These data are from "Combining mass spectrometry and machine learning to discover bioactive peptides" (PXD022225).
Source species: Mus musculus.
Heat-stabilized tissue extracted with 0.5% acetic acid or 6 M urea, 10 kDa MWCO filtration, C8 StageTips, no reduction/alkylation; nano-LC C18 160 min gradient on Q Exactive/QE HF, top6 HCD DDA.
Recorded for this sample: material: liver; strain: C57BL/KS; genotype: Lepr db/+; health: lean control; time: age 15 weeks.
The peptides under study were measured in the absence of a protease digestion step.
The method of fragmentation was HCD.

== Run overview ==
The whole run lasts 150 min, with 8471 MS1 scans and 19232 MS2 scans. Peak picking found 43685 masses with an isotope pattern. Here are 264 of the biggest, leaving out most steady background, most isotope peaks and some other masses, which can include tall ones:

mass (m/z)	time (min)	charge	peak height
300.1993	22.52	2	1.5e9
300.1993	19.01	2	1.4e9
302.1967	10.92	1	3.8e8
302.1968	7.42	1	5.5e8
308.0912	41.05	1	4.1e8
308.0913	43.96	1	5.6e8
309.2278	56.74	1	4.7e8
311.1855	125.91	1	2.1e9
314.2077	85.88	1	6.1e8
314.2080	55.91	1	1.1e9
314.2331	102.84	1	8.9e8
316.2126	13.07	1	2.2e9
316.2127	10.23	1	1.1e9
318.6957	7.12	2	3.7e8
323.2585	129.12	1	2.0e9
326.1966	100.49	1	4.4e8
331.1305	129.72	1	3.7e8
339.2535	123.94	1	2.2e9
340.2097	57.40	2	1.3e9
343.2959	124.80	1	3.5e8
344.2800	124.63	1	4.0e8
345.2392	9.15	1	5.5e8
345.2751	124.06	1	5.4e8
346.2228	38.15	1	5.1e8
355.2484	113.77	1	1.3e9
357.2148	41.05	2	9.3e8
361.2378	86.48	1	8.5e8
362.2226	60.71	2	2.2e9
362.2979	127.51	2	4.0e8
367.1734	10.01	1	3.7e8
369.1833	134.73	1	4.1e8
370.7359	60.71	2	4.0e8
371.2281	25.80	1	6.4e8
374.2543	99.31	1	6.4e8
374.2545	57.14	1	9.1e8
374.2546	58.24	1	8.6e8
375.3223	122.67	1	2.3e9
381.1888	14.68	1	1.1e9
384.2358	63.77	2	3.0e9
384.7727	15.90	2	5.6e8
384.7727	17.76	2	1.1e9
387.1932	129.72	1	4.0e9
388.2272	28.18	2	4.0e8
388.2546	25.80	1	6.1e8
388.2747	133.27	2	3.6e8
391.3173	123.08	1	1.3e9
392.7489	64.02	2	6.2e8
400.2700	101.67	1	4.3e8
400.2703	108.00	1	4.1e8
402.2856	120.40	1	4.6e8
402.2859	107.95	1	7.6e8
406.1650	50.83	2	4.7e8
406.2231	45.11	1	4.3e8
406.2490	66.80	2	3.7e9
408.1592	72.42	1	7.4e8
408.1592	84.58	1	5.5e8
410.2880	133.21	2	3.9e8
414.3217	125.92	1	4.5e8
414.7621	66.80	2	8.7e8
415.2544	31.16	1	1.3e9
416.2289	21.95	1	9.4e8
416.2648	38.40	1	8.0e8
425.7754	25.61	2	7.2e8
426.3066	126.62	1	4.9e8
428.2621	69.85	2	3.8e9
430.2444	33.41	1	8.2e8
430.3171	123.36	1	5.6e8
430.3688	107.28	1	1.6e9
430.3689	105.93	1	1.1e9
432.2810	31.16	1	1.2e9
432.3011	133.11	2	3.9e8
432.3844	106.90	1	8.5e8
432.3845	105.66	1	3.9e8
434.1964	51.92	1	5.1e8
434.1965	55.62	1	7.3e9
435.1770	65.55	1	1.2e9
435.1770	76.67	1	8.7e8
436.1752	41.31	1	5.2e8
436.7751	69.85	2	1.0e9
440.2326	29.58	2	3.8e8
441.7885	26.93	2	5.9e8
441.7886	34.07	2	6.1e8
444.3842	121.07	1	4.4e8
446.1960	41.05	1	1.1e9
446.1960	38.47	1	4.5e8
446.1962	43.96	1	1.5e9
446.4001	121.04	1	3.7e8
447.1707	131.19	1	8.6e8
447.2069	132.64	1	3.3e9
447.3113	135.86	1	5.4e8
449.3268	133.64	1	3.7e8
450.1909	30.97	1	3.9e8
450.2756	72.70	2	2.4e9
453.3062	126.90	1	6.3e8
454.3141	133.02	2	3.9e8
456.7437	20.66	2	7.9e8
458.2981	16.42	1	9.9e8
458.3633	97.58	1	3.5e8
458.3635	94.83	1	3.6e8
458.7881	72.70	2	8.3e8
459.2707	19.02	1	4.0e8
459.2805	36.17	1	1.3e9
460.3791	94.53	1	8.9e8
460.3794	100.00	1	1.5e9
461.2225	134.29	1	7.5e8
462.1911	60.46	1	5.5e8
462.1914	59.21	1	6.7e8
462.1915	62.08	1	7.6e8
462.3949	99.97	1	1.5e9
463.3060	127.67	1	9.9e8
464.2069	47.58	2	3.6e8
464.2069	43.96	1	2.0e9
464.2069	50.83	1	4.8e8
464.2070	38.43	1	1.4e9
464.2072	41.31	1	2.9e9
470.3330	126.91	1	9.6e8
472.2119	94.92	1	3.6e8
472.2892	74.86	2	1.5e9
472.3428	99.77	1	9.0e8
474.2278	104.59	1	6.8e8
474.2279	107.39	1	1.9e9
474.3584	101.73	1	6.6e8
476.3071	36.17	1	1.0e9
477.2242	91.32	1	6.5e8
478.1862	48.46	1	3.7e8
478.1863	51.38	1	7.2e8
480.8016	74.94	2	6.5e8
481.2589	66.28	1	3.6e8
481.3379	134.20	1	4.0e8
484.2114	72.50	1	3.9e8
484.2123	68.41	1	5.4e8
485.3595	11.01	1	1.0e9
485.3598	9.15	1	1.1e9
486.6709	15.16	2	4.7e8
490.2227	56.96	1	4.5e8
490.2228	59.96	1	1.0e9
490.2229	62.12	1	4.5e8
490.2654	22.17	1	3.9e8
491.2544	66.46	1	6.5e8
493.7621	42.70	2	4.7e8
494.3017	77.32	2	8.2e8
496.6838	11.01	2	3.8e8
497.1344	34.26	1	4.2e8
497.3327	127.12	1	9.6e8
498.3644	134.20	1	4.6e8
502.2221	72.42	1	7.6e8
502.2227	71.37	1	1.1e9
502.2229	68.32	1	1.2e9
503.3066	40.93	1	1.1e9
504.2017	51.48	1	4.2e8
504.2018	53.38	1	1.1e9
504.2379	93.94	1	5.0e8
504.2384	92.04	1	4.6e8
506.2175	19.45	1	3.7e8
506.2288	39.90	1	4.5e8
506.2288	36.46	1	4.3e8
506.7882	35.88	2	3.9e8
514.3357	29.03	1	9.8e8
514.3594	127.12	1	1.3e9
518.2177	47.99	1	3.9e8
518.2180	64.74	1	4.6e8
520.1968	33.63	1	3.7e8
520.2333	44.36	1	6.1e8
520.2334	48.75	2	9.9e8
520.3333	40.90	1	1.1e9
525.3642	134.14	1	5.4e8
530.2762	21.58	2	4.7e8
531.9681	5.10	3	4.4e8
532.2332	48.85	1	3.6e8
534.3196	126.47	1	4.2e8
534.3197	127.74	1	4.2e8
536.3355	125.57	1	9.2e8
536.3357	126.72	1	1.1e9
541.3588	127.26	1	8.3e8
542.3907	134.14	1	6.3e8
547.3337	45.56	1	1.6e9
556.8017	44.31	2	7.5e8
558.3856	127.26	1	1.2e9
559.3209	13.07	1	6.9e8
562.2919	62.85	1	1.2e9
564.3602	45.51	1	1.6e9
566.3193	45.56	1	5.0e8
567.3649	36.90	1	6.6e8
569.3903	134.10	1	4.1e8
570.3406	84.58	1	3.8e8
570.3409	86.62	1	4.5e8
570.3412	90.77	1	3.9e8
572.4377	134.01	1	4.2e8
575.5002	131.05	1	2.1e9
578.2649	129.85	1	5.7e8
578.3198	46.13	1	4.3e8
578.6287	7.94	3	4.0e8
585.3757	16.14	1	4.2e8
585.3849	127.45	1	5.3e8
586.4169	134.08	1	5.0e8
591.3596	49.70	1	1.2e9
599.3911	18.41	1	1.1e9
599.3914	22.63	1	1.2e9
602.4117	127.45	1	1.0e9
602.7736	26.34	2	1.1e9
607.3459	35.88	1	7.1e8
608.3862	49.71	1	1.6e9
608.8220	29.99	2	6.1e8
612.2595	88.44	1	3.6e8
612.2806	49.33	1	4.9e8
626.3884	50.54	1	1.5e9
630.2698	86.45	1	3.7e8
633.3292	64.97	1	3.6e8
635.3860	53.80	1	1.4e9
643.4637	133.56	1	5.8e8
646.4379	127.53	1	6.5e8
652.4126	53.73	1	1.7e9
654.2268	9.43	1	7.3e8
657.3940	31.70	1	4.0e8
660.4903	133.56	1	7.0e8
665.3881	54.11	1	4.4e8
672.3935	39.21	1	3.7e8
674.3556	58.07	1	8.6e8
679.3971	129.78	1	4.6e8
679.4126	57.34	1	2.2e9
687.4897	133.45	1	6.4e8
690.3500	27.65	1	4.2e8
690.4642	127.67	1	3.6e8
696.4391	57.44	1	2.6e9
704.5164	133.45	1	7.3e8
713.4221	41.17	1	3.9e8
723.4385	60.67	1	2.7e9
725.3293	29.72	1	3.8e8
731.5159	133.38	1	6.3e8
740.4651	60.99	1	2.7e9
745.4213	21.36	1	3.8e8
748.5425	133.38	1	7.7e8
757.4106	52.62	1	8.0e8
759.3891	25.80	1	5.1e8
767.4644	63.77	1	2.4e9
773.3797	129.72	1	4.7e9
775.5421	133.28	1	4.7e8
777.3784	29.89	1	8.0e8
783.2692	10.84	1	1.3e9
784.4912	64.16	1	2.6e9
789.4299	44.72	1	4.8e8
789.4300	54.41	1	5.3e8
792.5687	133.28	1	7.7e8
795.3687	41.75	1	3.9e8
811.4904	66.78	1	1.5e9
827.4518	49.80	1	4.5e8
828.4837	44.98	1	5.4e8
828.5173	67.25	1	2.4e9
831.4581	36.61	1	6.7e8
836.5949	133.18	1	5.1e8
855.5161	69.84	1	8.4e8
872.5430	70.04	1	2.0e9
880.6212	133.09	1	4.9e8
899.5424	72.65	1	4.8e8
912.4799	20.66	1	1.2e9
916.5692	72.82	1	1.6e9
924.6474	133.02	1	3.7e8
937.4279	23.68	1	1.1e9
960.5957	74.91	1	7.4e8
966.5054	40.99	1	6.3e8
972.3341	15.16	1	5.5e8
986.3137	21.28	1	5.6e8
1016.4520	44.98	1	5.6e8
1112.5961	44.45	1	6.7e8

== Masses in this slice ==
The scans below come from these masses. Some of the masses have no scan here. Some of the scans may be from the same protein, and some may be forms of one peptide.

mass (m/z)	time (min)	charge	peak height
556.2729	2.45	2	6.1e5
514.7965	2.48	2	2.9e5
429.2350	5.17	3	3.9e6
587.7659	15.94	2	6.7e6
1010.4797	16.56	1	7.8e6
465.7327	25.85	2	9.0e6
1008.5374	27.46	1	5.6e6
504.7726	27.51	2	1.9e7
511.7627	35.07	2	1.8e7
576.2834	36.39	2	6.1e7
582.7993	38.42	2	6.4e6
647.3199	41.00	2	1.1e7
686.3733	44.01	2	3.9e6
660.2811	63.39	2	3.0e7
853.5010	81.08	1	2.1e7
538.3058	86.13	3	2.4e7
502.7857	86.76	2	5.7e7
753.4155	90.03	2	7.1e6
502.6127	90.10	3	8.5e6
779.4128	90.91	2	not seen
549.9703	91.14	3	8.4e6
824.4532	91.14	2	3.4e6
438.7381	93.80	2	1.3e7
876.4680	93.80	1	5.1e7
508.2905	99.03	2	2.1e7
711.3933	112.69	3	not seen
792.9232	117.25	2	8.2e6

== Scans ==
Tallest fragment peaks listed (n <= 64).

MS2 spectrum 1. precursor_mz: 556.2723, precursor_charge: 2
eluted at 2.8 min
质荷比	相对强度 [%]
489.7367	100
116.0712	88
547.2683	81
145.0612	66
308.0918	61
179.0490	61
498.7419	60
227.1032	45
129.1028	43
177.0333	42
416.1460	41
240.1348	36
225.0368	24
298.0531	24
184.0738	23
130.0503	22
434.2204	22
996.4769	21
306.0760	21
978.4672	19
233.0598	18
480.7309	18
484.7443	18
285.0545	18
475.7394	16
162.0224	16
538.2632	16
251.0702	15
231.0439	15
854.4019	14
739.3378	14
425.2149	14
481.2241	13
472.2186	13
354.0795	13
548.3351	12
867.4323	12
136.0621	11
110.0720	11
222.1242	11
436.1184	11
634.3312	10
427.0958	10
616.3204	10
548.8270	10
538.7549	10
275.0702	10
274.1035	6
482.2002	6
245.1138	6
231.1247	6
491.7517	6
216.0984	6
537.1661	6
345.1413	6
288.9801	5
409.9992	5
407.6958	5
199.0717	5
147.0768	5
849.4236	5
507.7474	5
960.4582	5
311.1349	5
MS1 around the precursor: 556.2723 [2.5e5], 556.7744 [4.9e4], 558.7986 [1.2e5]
Peptide candidates:
- EKEKHSQEP, very strong
Ion assignments: 110.07 (immonium H) | 116.07 (y1) | 216.10 (internal SQ) | 227.10 (y2-18) | 240.13 (b2-18) | 245.11 (y2) | 345.14 (internal SQE) | 425.21 (b7-18^2+) | 434.22 (b7^2+) | 482.20 (internal HSQE) | 489.74 (b8-18^2+) | 491.75 (y8^2+) | 498.74 (b8^2+) | 547.27 (p-18^2+) | 634.33 (b5-18) | 849.42 (b7-18) | 854.40 (y7) | 867.43 (b7) | 978.47 (b8-18) | 996.48 (b8)

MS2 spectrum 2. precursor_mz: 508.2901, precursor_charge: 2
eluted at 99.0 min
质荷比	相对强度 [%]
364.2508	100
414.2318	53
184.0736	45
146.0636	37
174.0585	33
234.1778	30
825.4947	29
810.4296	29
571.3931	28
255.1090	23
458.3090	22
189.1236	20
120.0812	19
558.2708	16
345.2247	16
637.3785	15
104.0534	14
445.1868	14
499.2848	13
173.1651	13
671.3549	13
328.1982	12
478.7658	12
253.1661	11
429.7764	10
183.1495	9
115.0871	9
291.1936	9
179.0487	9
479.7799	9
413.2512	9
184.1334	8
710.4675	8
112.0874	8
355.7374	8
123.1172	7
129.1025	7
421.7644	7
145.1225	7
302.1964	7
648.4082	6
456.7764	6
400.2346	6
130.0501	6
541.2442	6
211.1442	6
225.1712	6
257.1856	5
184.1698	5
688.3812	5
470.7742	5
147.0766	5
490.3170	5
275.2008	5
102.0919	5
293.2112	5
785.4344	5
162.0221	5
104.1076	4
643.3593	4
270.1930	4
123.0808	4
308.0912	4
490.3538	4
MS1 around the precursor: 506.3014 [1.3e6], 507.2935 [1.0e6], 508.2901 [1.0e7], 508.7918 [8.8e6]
Peptide candidates:
- [Acetyl]-MDRLLRLG, very strong
Ion assignments: 104.05 (immonium M) | 112.09 (immonium R-17) | 146.06 (a1) | 174.06 (b1) | 189.12 (y2) | 270.19 (internal RL) | 328.20 (y3-17) | 345.22 (y3) | 355.74 (y6-17^2+) | 364.25 (y6^2+) | 413.25 (y7-17^2+) | 414.23 (b6^2+) | 421.76 (y7^2+) | 445.19 (b3) | 458.31 (y4) | 470.77 (b7^2+) | 499.28 (p-18^2+) | 541.24 (b4-17) | 558.27 (b4) | 571.39 (y5) | 643.36 (a5) | 671.35 (b5) | 710.47 (y6-17) | 810.43 (b6-17) | 825.49 (y7-17)

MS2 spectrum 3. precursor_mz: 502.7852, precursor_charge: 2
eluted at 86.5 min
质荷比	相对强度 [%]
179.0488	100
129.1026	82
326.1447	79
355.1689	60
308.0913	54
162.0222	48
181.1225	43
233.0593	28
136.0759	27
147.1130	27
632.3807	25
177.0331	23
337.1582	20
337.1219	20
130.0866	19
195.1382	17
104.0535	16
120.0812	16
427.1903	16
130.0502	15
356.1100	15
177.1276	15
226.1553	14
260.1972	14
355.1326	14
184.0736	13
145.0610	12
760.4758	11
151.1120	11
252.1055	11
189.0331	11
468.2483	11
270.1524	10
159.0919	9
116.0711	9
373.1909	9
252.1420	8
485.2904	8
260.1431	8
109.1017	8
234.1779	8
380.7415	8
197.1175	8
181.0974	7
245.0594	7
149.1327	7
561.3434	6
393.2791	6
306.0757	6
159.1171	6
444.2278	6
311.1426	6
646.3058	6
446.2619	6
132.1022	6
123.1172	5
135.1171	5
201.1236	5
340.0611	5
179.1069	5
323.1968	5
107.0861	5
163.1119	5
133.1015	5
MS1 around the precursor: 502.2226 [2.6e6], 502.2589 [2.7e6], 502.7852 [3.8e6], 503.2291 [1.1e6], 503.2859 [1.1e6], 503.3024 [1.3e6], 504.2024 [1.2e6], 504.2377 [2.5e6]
Peptide candidates:
- [Acetyl]-AMKAVCVLK, strong
Ion assignments: 104.05 (immonium M) | 129.10 (y1-18) | 130.09 (y1-17) | 147.11 (y1) | 260.20 (y2) | 373.19 (b3) | 380.74 (y7^2+) | 444.23 (b4) | 446.26 (y8^2+) | 561.34 (y5) | 632.38 (y6) | 646.31 (b6) | 760.48 (y7)

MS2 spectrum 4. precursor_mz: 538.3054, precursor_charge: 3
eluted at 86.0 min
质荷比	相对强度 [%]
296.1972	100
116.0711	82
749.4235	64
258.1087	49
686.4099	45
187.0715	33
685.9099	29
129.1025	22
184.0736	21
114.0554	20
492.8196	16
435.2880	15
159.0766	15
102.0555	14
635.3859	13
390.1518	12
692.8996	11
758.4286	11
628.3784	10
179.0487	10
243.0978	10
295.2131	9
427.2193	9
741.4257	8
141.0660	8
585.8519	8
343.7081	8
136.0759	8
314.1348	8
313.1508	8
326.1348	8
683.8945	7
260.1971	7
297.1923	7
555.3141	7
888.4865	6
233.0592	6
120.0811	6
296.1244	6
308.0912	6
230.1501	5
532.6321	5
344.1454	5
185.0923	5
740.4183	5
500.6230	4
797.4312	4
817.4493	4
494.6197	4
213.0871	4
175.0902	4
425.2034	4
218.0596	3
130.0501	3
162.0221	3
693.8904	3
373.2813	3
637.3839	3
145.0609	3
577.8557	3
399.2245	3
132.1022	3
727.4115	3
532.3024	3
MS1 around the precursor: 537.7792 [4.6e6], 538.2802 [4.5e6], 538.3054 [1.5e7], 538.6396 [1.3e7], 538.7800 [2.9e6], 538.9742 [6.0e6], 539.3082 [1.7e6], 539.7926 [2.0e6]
Peptide candidates:
- [Acetyl]-AETVADTRRLITKP, strong
Ion assignments: 102.06 (immonium E) | 114.06 (b1) | 116.07 (y1) | 243.10 (b2) | 326.13 (b3-18) | 344.15 (b3) | 425.20 (b4-18) | 492.82 (y8^2+) | 500.62 (y13^3+) | 532.30 (p-18^3+) | 532.63 (p-17^3+) | 585.85 (y10^2+) | 635.39 (y11^2+) | 685.91 (y12^2+) | 686.41 (y12^2+ iso1) | 740.42 (b13-18^2+) | 741.43 (y13-18^2+) | 749.42 (b13^2+)

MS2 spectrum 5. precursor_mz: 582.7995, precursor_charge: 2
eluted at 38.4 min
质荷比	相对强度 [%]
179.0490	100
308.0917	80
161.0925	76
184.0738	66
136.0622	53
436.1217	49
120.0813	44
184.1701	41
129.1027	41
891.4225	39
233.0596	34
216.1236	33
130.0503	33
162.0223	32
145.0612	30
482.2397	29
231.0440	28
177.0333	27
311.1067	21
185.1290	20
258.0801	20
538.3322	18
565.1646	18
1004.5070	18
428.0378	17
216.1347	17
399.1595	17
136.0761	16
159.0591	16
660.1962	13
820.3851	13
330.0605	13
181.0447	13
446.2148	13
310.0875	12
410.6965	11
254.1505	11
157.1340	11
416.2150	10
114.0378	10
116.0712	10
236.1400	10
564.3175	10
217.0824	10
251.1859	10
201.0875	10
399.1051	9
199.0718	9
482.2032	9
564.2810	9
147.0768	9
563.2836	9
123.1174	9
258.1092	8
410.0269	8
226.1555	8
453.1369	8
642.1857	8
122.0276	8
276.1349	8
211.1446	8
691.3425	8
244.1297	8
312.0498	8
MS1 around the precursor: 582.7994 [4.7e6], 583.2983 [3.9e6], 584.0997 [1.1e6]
Peptide candidates:
- SKEAFQEALAA, very strong
Ion assignments: 120.08 (immonium F) | 161.09 (y2) | 216.13 (b2) | 410.70 (b7^2+) | 416.22 (b4) | 446.21 (b8^2+) | 563.28 (b5) | 691.34 (b6) | 820.39 (b7) | 891.42 (b8) | 1004.51 (b9)

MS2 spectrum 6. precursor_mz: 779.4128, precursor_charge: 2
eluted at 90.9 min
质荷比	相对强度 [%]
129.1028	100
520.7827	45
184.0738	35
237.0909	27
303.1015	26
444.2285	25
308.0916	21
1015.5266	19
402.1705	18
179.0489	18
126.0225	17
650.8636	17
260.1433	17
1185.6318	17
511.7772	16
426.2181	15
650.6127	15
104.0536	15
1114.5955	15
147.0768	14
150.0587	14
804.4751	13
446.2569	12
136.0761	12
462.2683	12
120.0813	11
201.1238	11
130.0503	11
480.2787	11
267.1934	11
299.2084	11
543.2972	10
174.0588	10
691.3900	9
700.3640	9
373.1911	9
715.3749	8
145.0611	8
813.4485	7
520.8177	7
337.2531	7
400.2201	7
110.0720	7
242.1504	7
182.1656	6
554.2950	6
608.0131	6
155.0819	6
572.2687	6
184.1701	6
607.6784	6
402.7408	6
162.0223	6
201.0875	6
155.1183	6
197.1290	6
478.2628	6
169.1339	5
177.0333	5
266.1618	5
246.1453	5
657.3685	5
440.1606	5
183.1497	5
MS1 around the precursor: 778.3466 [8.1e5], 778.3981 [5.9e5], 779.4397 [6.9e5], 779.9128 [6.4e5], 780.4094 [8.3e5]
Compared with scan 3, the neutral mass is about 553.26 Da heavier. The peaks in common include that scan's b3 and b4. Shifted by that mass, divided by the ion's charge: scan 3's y1 to 700.36 (y7 here), y2 to 813.45 (y8 here), y5 to 1114.60 (y11 here), y6 to 1185.63 (y12 here), y7^2+ to 657.37 (y13^2+ here).
Peptide candidates:
- [Acetyl]-AMKAVCVLKGDGPVQ, very strong
Ion assignments: 104.05 (immonium M) | 130.05 (y1-17) | 147.08 (y1) | 246.15 (y2) | 299.21 (internal KAV) | 373.19 (b3) | 400.22 (y4) | 426.22 (b4-18) | 444.23 (b4) | 543.30 (b5) | 572.27 (y6) | 657.37 (y13^2+) | 700.36 (y7) | 813.45 (y8) | 1015.53 (y10) | 1114.60 (y11) | 1185.63 (y12)

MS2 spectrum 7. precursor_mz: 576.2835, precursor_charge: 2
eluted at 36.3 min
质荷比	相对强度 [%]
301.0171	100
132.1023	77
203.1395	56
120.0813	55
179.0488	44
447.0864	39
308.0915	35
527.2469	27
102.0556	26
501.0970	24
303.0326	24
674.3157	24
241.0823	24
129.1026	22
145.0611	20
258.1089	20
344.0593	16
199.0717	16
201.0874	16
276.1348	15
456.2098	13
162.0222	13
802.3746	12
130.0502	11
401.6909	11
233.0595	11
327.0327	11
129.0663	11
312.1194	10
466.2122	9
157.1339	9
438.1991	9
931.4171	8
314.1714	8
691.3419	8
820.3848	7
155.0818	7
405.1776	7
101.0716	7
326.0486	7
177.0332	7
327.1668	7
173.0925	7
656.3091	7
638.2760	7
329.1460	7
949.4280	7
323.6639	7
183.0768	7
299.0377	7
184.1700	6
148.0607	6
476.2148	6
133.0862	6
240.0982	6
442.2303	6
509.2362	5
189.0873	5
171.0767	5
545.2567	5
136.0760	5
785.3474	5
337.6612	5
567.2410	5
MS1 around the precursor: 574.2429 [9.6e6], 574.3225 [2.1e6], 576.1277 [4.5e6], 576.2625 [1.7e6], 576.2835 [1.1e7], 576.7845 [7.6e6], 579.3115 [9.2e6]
Peptide candidates:
- ESKEAFQEAL, strong
Ion assignments: 101.07 (immonium Q) | 102.06 (a1) | 120.08 (immonium F) | 132.10 (y1) | 189.09 (a2) | 199.07 (b2-18) | 203.14 (y2) | 314.17 (y3-18) | 327.17 (b3-18) | 329.15 (internal QEA) | 337.66 (b6-18^2+) | 401.69 (b7-18^2+) | 405.18 (internal FQE) | 442.23 (y4-18) | 456.21 (b4-18) | 466.21 (b8-18^2+) | 476.21 (internal EAFQ) | 527.25 (b5-18) | 545.26 (b5) | 674.32 (b6-18) | 802.37 (b7-18) | 820.38 (b7) | 931.42 (b8-18) | 949.43 (b8)

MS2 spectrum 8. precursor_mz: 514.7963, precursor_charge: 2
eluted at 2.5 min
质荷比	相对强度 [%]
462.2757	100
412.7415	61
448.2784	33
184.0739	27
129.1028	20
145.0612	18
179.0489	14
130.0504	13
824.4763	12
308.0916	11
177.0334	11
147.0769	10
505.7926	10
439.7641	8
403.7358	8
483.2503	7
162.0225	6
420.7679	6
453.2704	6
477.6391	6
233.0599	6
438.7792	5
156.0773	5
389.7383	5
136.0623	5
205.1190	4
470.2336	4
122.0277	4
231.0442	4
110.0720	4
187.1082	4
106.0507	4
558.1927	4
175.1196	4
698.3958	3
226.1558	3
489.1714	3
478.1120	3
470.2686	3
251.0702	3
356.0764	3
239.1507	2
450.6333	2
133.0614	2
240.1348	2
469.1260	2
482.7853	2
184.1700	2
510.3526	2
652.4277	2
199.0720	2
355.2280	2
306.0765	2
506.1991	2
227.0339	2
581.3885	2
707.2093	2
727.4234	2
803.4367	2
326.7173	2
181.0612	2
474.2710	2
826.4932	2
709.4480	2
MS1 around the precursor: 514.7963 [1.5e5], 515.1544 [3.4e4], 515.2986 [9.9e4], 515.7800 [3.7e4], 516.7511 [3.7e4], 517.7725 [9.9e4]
Peptide candidates:
- PKRKAAGDVS, very strong
Ion assignments: 106.05 (y1) | 187.11 (y2-18) | 205.12 (y2) | 226.16 (b2) | 326.72 (b6^2+) | 355.23 (b7^2+) | 403.74 (b8-18^2+) | 412.74 (b8^2+) | 453.27 (b9-18^2+) | 462.28 (b9^2+) | 505.79 (p-18^2+) | 510.35 (b4) | 581.39 (b5) | 652.43 (b6) | 709.45 (b7) | 803.44 (y8) | 824.48 (b8)

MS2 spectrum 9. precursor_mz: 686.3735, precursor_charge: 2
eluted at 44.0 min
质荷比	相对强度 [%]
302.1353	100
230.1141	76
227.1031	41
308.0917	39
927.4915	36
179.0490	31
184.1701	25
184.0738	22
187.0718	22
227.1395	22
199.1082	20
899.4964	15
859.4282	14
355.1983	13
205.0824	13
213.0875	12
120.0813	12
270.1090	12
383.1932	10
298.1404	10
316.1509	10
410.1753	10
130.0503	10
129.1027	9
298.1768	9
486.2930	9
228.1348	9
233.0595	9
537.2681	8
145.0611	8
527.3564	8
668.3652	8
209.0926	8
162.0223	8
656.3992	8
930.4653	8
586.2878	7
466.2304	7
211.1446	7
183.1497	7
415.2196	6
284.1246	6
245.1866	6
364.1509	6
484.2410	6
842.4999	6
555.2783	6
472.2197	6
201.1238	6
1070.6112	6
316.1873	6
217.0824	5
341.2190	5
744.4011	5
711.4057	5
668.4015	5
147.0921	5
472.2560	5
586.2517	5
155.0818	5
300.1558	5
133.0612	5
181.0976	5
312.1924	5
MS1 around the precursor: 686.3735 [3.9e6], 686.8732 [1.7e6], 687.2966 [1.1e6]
Peptide candidates:
- DTVVKSVIVEPEG, very strong
Ion assignments: 187.07 (y2-18) | 205.08 (y2) | 217.08 (b2) | 284.12 (y3-18) | 298.14 (b3-18) | 302.14 (y3) | 316.15 (b3) | 415.22 (b4) | 711.41 (b7-18) | 842.50 (b8) | 1070.61 (b10)

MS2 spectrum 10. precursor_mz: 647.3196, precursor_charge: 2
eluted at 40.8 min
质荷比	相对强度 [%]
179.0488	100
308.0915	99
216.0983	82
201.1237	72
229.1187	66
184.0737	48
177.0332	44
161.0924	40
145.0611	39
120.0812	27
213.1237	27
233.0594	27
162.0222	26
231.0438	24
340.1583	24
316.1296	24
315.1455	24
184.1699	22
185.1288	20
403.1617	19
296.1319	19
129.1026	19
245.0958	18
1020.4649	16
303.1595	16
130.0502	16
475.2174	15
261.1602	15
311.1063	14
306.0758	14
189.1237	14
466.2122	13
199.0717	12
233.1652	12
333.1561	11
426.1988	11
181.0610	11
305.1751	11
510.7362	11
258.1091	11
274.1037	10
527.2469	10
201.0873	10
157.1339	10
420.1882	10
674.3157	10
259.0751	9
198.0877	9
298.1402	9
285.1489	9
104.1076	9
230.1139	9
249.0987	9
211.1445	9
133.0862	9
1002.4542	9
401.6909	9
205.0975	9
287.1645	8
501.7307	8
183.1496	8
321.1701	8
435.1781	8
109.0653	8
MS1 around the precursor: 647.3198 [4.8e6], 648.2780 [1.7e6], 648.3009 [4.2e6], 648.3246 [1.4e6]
Relative to scan 5, the neutral mass is about 129.04 Da heavier. Shared peaks include scan 5's y2. Moved by the same mass, divided by the ion's charge: scan 5's b7^2+ to 475.22 (b8^2+ here), b8 to 1020.46 (b9 here), b8^2+ to 510.74 (b9^2+ here).
Peptide candidates:
- ESKEAFQEALAA, strong
Ion assignments: 120.08 (immonium F) | 161.09 (y2) | 199.07 (b2-18) | 401.69 (b7-18^2+) | 466.21 (b8-18^2+) | 475.22 (b8^2+) | 501.73 (b9-18^2+) | 510.74 (b9^2+) | 527.25 (b5-18) | 674.32 (b6-18) | 1002.45 (b9-18) | 1020.46 (b9)

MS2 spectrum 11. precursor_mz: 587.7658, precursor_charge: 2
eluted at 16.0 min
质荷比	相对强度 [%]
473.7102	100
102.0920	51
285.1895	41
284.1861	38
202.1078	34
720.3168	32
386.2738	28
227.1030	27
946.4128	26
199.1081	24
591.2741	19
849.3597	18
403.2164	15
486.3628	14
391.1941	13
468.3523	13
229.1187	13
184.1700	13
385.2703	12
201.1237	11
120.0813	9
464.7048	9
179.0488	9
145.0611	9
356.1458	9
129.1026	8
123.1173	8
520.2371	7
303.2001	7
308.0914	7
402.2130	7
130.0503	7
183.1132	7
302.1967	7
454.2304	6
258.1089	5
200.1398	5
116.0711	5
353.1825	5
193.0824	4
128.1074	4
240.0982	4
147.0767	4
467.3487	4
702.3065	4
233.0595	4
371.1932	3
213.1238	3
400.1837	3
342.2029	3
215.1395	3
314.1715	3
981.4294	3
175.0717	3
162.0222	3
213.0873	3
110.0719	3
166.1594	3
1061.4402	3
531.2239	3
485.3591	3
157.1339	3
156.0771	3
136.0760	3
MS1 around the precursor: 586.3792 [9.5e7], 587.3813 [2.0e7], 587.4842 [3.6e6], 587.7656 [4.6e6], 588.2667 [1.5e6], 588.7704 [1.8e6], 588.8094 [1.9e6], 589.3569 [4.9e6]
Peptide candidates:
- IDPEEAESRE, very strong
Ion assignments: 130.05 (y1-18) | 201.12 (a2) | 229.12 (b2) | 356.15 (internal PEE) | 391.19 (y3) | 464.70 (y8-18^2+) | 473.71 (y8^2+) | 520.24 (y4) | 531.22 (y9^2+) | 591.27 (y5) | 702.31 (y6-18) | 720.32 (y6) | 849.36 (y7) | 946.41 (y8) | 1061.44 (y9)

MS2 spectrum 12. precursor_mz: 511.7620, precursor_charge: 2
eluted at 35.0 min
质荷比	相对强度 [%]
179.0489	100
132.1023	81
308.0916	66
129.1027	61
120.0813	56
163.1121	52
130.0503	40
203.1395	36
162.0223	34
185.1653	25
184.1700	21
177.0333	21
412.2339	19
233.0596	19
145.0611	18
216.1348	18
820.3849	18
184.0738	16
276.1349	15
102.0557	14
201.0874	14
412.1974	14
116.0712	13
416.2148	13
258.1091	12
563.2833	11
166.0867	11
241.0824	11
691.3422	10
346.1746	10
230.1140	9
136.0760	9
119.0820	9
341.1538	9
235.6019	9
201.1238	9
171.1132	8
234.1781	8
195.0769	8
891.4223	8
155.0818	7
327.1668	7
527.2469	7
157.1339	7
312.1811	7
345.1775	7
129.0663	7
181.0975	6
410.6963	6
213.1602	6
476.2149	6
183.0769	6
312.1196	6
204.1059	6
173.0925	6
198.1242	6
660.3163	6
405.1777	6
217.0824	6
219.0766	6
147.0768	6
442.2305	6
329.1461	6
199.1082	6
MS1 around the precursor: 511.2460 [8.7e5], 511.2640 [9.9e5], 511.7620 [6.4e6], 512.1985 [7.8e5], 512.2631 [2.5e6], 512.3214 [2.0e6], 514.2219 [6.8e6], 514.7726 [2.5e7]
Against scan 7, this peptide measures about 129.04 Da lighter. The peaks in common include scan 7's y1 and y2. Moved by the same mass: that scan's b5 to 416.21 (b4 here), b7 to 691.34 (b6 here), b8 to 820.38 (b7 here).
Peptide candidates:
- SKEAFQEAL, very strong
Ion assignments: 102.06 (immonium E) | 120.08 (immonium F) | 132.10 (y1) | 198.12 (b2-18) | 199.11 (b2-17) | 203.14 (y2) | 216.13 (b2) | 327.17 (b3-18) | 329.15 (internal QEA) | 345.18 (b3) | 346.17 (b6^2+) | 405.18 (internal FQE) | 410.70 (b7^2+) | 416.21 (b4) | 442.23 (y4-18) | 476.21 (internal EAFQ) | 563.28 (b5) | 691.34 (b6) | 820.38 (b7) | 891.42 (b8)

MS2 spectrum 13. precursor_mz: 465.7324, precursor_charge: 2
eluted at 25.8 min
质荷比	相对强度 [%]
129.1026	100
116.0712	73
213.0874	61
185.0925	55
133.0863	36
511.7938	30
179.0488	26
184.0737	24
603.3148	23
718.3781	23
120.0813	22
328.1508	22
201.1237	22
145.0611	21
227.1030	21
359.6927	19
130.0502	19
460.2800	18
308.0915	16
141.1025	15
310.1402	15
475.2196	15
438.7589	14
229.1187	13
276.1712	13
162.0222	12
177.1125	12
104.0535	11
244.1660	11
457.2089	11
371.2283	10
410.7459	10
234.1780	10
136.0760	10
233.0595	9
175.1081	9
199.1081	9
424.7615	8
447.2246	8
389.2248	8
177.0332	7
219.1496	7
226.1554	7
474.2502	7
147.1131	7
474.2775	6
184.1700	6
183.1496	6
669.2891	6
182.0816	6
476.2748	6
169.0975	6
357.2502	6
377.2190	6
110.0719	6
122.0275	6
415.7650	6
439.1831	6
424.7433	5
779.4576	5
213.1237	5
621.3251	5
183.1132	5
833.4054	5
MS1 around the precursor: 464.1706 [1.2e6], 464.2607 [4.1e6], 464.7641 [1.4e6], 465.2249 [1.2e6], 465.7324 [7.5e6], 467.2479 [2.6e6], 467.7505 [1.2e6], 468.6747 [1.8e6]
Peptide candidates:
- PDPETFKP, very strong
Ion assignments: 116.07 (y1) | 120.08 (immonium F) | 185.09 (a2) | 213.09 (b2) | 226.16 (y2-18) | 244.17 (y2) | 310.14 (b3) | 328.15 (internal PET) | 359.69 (y6^2+) | 377.22 (internal TFK) | 439.18 (b4) | 475.22 (internal PETF) | 603.31 (y5-18) | 621.33 (y5) | 669.29 (b6-18) | 718.38 (y6) | 833.41 (y7)

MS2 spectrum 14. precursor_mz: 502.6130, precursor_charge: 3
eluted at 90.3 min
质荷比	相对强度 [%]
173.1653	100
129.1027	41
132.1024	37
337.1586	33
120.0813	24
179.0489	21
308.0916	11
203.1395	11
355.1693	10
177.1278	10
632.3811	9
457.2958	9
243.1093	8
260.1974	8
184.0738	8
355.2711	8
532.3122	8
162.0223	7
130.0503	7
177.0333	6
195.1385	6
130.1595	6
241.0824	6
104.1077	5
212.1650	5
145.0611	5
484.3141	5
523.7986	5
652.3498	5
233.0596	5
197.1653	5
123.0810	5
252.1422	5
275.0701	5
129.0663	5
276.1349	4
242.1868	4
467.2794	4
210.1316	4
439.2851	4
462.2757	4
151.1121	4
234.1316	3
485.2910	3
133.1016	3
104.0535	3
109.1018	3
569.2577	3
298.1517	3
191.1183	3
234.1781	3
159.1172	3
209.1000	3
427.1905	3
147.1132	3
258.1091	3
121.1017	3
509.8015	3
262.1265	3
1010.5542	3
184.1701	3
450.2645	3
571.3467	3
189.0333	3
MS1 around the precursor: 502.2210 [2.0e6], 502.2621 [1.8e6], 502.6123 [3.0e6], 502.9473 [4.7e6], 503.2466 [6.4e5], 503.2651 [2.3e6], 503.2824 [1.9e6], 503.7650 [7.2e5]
Against scan 12, the neutral mass is about 483.31 Da heavier. The peaks in common include scan 12's y1 and y2. Shifted by that mass, divided by the ion's charge: that scan's b7^2+ to 652.35 (b11^2+ here).
Peptide candidates:
- KLIESKEAFQEAL, very strong
Ion assignments: 120.08 (immonium F) | 132.10 (y1) | 203.14 (y2) | 242.19 (b2) | 355.27 (b3) | 450.26 (b8^2+) | 484.31 (b4) | 523.80 (b9^2+) | 571.35 (b5) | 652.35 (b11^2+)

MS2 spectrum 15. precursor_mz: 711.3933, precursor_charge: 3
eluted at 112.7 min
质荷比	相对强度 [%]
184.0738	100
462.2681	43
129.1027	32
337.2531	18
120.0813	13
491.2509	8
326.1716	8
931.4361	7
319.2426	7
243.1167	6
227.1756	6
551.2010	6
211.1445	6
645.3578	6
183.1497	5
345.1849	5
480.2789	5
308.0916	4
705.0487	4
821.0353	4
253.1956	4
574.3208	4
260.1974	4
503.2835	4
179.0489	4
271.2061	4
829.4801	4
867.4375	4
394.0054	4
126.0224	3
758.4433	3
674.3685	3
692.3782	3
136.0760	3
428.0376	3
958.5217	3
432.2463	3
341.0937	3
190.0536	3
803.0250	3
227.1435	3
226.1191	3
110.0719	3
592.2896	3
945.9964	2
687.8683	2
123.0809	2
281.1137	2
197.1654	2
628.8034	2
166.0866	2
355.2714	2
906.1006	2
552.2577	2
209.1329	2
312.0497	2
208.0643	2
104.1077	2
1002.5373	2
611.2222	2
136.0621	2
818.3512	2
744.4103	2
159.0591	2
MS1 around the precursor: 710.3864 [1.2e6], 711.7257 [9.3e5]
Against scan 14, the neutral mass is about 626.34 Da heavier. The peaks in common include that scan's b3. Moved by the same mass: that scan's y1 to 758.44 (y8 here), y2 to 829.48 (y9 here).
Peptide candidates:
- KLIESKEAFQEALAAAGDKL, strong
Ion assignments: 120.08 (immonium F) | 260.20 (y2) | 355.27 (b3) | 432.25 (y4) | 503.28 (y5) | 574.32 (y6) | 645.36 (y7) | 687.87 (b12^2+) | 744.41 (b13^2+) | 758.44 (y8) | 829.48 (y9) | 946.00 (y18^2+) | 958.52 (y10) | 1002.54 (y19^2+)

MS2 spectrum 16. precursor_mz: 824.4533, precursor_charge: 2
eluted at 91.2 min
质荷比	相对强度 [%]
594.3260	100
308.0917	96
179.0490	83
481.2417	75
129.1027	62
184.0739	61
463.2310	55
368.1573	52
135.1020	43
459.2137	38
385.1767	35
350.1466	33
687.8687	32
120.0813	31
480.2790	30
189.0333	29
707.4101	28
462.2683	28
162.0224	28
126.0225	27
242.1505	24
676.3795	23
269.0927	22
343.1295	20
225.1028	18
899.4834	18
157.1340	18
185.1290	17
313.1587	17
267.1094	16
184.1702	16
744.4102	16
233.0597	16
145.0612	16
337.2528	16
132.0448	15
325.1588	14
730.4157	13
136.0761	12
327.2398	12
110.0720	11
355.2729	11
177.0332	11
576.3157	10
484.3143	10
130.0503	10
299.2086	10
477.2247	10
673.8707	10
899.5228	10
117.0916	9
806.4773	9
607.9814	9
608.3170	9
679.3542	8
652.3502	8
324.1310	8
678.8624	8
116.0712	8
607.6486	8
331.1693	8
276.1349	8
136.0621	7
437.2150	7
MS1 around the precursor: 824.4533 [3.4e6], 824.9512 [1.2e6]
Compared with scan 14, the neutral mass is about 142.07 Da heavier. Recurring here: scan 14's b3, b4 and b11^2+.
Peptide candidates:
- KLIESKEAFQEALAA, strong
Ion assignments: 120.08 (immonium F) | 355.27 (b3) | 484.31 (b4) | 652.35 (b11^2+) | 678.86 (b12-18^2+) | 679.35 (b12-17^2+) | 687.87 (b12^2+) | 744.41 (b13^2+) | 899.52 (b8)

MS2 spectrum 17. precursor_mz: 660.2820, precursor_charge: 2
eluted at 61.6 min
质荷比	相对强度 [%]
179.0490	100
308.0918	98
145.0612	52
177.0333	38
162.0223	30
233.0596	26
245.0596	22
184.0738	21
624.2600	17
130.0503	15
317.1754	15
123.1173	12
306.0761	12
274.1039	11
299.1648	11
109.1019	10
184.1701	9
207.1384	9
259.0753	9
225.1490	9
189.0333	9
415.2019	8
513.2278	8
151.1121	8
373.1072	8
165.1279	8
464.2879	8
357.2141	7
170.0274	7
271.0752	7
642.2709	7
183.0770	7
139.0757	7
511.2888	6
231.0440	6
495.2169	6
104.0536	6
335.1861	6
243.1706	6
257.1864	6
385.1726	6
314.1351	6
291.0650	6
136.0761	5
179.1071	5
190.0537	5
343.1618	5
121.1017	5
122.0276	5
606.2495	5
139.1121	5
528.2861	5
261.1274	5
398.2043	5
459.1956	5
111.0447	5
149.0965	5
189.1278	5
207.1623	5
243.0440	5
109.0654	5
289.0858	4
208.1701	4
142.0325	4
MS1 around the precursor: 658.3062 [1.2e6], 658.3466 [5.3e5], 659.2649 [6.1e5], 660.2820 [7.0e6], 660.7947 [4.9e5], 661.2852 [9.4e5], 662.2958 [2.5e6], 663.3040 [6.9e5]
Peptide candidates: unknown

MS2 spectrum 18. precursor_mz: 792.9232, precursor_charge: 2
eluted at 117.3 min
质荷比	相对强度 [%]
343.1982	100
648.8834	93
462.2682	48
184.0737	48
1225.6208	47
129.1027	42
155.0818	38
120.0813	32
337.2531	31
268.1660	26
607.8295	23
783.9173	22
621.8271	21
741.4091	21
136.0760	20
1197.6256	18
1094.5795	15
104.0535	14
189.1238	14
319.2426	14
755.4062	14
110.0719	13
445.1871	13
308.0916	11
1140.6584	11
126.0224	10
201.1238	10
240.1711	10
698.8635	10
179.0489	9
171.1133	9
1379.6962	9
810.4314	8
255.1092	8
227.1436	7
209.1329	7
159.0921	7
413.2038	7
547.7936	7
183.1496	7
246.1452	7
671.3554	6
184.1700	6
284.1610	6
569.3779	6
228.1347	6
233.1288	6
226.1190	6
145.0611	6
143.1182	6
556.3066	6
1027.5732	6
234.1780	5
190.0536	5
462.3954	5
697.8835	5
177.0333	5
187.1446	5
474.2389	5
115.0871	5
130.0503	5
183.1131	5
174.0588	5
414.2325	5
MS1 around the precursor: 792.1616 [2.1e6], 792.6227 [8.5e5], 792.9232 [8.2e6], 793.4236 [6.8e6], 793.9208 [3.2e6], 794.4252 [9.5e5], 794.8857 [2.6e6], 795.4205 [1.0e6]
Relative to scan 2, this peptide measures about 569.27 Da heavier. The peaks in common include that scan's b1, b3, b5 and y2. Shifted by that mass, divided by the ion's charge: that scan's b6^2+ to 698.86 (b13^2+ here), b7^2+ to 755.41 (b14^2+ here), y4 to 1027.57 (y11 here), y5 to 1140.66 (y12 here), y6^2+ to 648.88 (y13^2+ here).
Peptide candidates:
- [Acetyl]-MDRLLRLGGGMPGLG, very strong
Ion assignments: 104.05 (immonium M) | 155.08 (internal PG) | 171.11 (y2-18) | 174.06 (b1) | 189.12 (y2) | 228.13 (y3-18) | 246.15 (y3) | 268.17 (internal PGL) | 343.20 (y4) | 445.19 (b3) | 474.24 (y5) | 547.79 (b10-17^2+) | 556.31 (b10^2+) | 621.83 (b11^2+) | 648.88 (y13^2+) | 671.36 (b5) | 697.88 (y14-17^2+) | 698.86 (b13^2+) | 755.41 (b14^2+) | 783.92 (p-18^2+) | 810.43 (b6-17) | 1027.57 (y11) | 1094.58 (b10-17) | 1140.66 (y12) | 1225.62 (b11-17) | 1379.70 (b13-17)

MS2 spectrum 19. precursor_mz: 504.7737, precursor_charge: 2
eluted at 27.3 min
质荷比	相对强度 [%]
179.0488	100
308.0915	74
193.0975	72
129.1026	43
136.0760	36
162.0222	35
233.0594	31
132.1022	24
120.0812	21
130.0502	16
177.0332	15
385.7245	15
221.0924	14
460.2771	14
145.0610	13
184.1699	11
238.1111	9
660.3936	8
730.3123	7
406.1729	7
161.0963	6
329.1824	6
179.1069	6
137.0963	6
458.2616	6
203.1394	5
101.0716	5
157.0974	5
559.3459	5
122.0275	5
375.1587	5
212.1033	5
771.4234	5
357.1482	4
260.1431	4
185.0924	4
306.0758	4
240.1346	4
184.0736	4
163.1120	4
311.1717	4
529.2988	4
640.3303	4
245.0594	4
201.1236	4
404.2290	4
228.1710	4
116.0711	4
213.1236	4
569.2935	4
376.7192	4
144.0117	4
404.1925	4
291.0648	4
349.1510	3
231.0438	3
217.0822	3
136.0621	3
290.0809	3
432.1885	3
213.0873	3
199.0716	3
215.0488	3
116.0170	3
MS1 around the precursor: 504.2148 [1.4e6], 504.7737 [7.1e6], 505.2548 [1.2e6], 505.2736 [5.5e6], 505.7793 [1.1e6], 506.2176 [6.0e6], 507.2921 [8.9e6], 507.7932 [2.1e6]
Peptide candidates:
- GYQTVKEAL, very strong
Ion assignments: 101.07 (immonium Q) | 132.10 (y1) | 136.08 (immonium Y) | 193.10 (a2) | 203.14 (y2) | 221.09 (b2) | 311.17 (internal QTV-18) | 329.18 (internal QTV) | 349.15 (b3) | 385.72 (y7-18^2+) | 432.19 (b4-18) | 458.26 (internal TVKE) | 460.28 (y4) | 559.35 (y5) | 660.39 (y6) | 771.42 (y7-17)

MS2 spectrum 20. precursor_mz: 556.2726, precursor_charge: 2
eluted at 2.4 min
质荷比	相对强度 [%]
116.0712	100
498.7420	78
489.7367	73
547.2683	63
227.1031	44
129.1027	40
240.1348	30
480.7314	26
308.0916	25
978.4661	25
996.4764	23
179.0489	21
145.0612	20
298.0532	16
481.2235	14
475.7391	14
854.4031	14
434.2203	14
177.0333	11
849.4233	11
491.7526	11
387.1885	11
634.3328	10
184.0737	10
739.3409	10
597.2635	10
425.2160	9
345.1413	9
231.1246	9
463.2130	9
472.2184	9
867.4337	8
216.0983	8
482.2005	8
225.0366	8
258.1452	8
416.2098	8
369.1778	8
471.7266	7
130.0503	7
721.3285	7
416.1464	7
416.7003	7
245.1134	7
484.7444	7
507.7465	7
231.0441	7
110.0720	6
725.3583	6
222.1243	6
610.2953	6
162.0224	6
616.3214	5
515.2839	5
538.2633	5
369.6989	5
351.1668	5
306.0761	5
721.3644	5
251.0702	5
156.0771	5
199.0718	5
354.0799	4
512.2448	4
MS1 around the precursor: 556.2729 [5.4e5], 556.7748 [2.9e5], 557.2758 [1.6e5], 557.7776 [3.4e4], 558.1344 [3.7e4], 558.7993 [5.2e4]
Same precursor as scan 1 and at about the same time. The peaks in common include scan 1's b7, b7^2+, b8, b8^2+, y1, y2, y7 and y8^2+.
Peptide candidates:
- EKEKHSQEP, very strong
Ion assignments: 110.07 (immonium H) | 116.07 (y1) | 216.10 (internal SQ) | 227.10 (y2-18) | 240.13 (b2-18) | 245.11 (y2) | 258.15 (b2) | 345.14 (internal SQE) | 369.18 (b3-18) | 387.19 (b3) | 425.22 (b7-18^2+) | 434.22 (b7^2+) | 482.20 (internal HSQE) | 489.74 (b8-18^2+) | 491.75 (y8^2+) | 498.74 (b8^2+) | 515.28 (b4) | 547.27 (p-18^2+) | 597.26 (y5) | 634.33 (b5-18) | 721.36 (b6-18) | 725.36 (y6) | 849.42 (b7-18) | 854.40 (y7) | 867.43 (b7) | 978.47 (b8-18) | 996.48 (b8)

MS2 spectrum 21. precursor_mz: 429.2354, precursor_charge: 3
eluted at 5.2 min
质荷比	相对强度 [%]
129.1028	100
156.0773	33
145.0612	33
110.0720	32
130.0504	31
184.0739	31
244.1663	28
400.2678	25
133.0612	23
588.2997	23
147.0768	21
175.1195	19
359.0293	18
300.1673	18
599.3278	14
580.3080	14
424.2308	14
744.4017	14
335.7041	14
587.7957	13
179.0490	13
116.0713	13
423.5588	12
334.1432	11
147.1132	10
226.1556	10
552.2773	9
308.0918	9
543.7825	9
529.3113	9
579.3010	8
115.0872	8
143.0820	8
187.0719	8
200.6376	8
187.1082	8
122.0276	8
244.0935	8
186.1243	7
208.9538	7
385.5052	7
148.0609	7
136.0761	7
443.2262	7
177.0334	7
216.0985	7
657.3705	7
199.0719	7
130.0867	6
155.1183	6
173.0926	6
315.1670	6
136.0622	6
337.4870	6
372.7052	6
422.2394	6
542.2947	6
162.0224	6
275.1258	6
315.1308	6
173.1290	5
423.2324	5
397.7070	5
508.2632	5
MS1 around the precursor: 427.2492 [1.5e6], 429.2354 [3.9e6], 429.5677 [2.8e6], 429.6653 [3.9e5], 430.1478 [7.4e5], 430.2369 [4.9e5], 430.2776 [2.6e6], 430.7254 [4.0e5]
Peptide candidates:
- KAAGDVSQEPKR, very strong
Ion assignments: 175.12 (y1) | 200.64 (y3^2+) | 315.17 (b7^2+) | 372.71 (y6^2+) | 400.27 (y3) | 422.24 (y7^2+) | 423.23 (p-18^3+) | 423.56 (p-17^3+) | 443.23 (b5) | 508.26 (y9^2+) | 529.31 (y4) | 542.29 (b6) | 543.78 (y10^2+) | 579.30 (y11^2+) | 657.37 (y5) | 744.40 (y6)

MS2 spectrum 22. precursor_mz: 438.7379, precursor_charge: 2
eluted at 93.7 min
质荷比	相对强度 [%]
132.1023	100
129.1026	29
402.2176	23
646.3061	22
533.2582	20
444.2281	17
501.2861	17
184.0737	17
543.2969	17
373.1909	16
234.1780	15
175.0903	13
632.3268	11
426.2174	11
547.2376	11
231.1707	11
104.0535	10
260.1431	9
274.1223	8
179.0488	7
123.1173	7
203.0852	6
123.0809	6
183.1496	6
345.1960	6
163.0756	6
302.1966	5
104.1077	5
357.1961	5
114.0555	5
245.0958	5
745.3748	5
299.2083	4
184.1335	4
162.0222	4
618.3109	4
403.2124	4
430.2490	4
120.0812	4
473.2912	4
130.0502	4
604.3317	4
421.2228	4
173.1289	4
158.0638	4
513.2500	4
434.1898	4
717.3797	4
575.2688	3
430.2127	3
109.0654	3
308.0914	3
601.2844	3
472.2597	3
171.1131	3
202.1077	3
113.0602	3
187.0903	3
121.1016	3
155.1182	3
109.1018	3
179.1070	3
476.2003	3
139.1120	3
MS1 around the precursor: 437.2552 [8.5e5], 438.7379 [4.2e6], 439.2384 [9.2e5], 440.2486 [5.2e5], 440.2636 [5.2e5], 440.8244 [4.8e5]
Against scan 3, this peptide measures about 128.09 Da lighter. Shared peaks include that scan's b3, b4 and b6. Shifted by that mass: scan 3's y2 to 132.10 (y1 here).
Peptide candidates:
- [Acetyl]-AMKAVCVL, very strong
Ion assignments: 104.05 (immonium M) | 114.06 (b1) | 132.10 (y1) | 231.17 (y2) | 245.10 (b2) | 274.12 (internal AVC) | 299.21 (internal KAV) | 345.20 (a3) | 373.19 (b3) | 402.22 (internal KAVC) | 426.22 (b4-18) | 430.25 (internal MKAV) | 444.23 (b4) | 543.30 (b5) | 618.31 (a6) | 646.31 (b6) | 717.38 (a7) | 745.37 (b7)

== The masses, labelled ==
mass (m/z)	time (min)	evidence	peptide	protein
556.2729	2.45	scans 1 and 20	EKEKHSQEP	Cyp2e1
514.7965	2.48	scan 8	PKRKAAGDVS	Hmgn5
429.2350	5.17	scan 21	KAAGDVSQEPKR	Hmgn5
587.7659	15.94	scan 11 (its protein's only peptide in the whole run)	IDPEEAESRE	DNA with an endogenous retroviral leukemia virus LTR insertion (Q61875) (rests on one peptide)
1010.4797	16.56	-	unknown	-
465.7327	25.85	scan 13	PDPETFKP	Cyp2e1
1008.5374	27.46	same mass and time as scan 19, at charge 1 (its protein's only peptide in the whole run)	GYQTVKEAL	Cyp2f2 (rests on one peptide)
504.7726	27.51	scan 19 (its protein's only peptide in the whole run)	GYQTVKEAL	Cyp2f2 (rests on one peptide)
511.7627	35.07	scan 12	SKEAFQEAL	Txn
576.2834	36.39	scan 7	ESKEAFQEAL	Txn
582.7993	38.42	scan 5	SKEAFQEALAA	Txn
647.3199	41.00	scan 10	ESKEAFQEALAA	Txn
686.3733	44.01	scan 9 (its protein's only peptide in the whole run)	DTVVKSVIVEPEG	Pzp (rests on one peptide)
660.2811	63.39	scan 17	unknown	-
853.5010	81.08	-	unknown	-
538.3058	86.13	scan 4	[Acetyl]-AETVADTRRLITKP	Snx3
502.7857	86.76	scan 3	[Acetyl]-AMKAVCVLK	Sod1
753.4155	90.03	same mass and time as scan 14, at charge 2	KLIESKEAFQEAL	Txn
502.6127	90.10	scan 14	KLIESKEAFQEAL	Txn
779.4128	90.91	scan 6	[Acetyl]-AMKAVCVLKGDGPVQ	Sod1
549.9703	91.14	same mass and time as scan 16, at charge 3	KLIESKEAFQEALAA	Txn
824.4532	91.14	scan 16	KLIESKEAFQEALAA	Txn
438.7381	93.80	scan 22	[Acetyl]-AMKAVCVL	Sod1
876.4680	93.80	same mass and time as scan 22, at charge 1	[Acetyl]-AMKAVCVL	Sod1
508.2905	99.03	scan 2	[Acetyl]-MDRLLRLG	Psmd14 (or a close relative)
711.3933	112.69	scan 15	KLIESKEAFQEALAAAGDKL	Txn
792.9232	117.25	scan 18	[Acetyl]-MDRLLRLGGGMPGLG	Psmd14

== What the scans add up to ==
- Scans 1, 13 and 20: 2 peptides of Cytochrome P450 2E1 (Cyp2e1, Q05421). These scans cover residues 274-282 and 404-411 of its 493 residues.
- Scans 2 and 18: 2 peptides of 26S proteasome non-ATPase regulatory subunit 14 (Psmd14, O35593). These scans cover residues 1-15 of its 310 residues. 1 of the peptides could also come from a close relative.
- Scans 3, 6 and 22: 3 peptides of Superoxide dismutase [Cu-Zn] (Sod1, P08228). These scans cover residues 2-16 of its 154 residues.
- Scans 5, 7, 10, 12, 14, 15 and 16: 7 peptides of Thioredoxin (Txn, P10639). These scans cover residues 3-22 of its 105 residues.
- Scans 8 and 21: 2 peptides of High mobility group nucleosome-binding domain-containing protein 5 (Hmgn5, Q9JL35). These scans cover residues 2-16 of its 406 residues.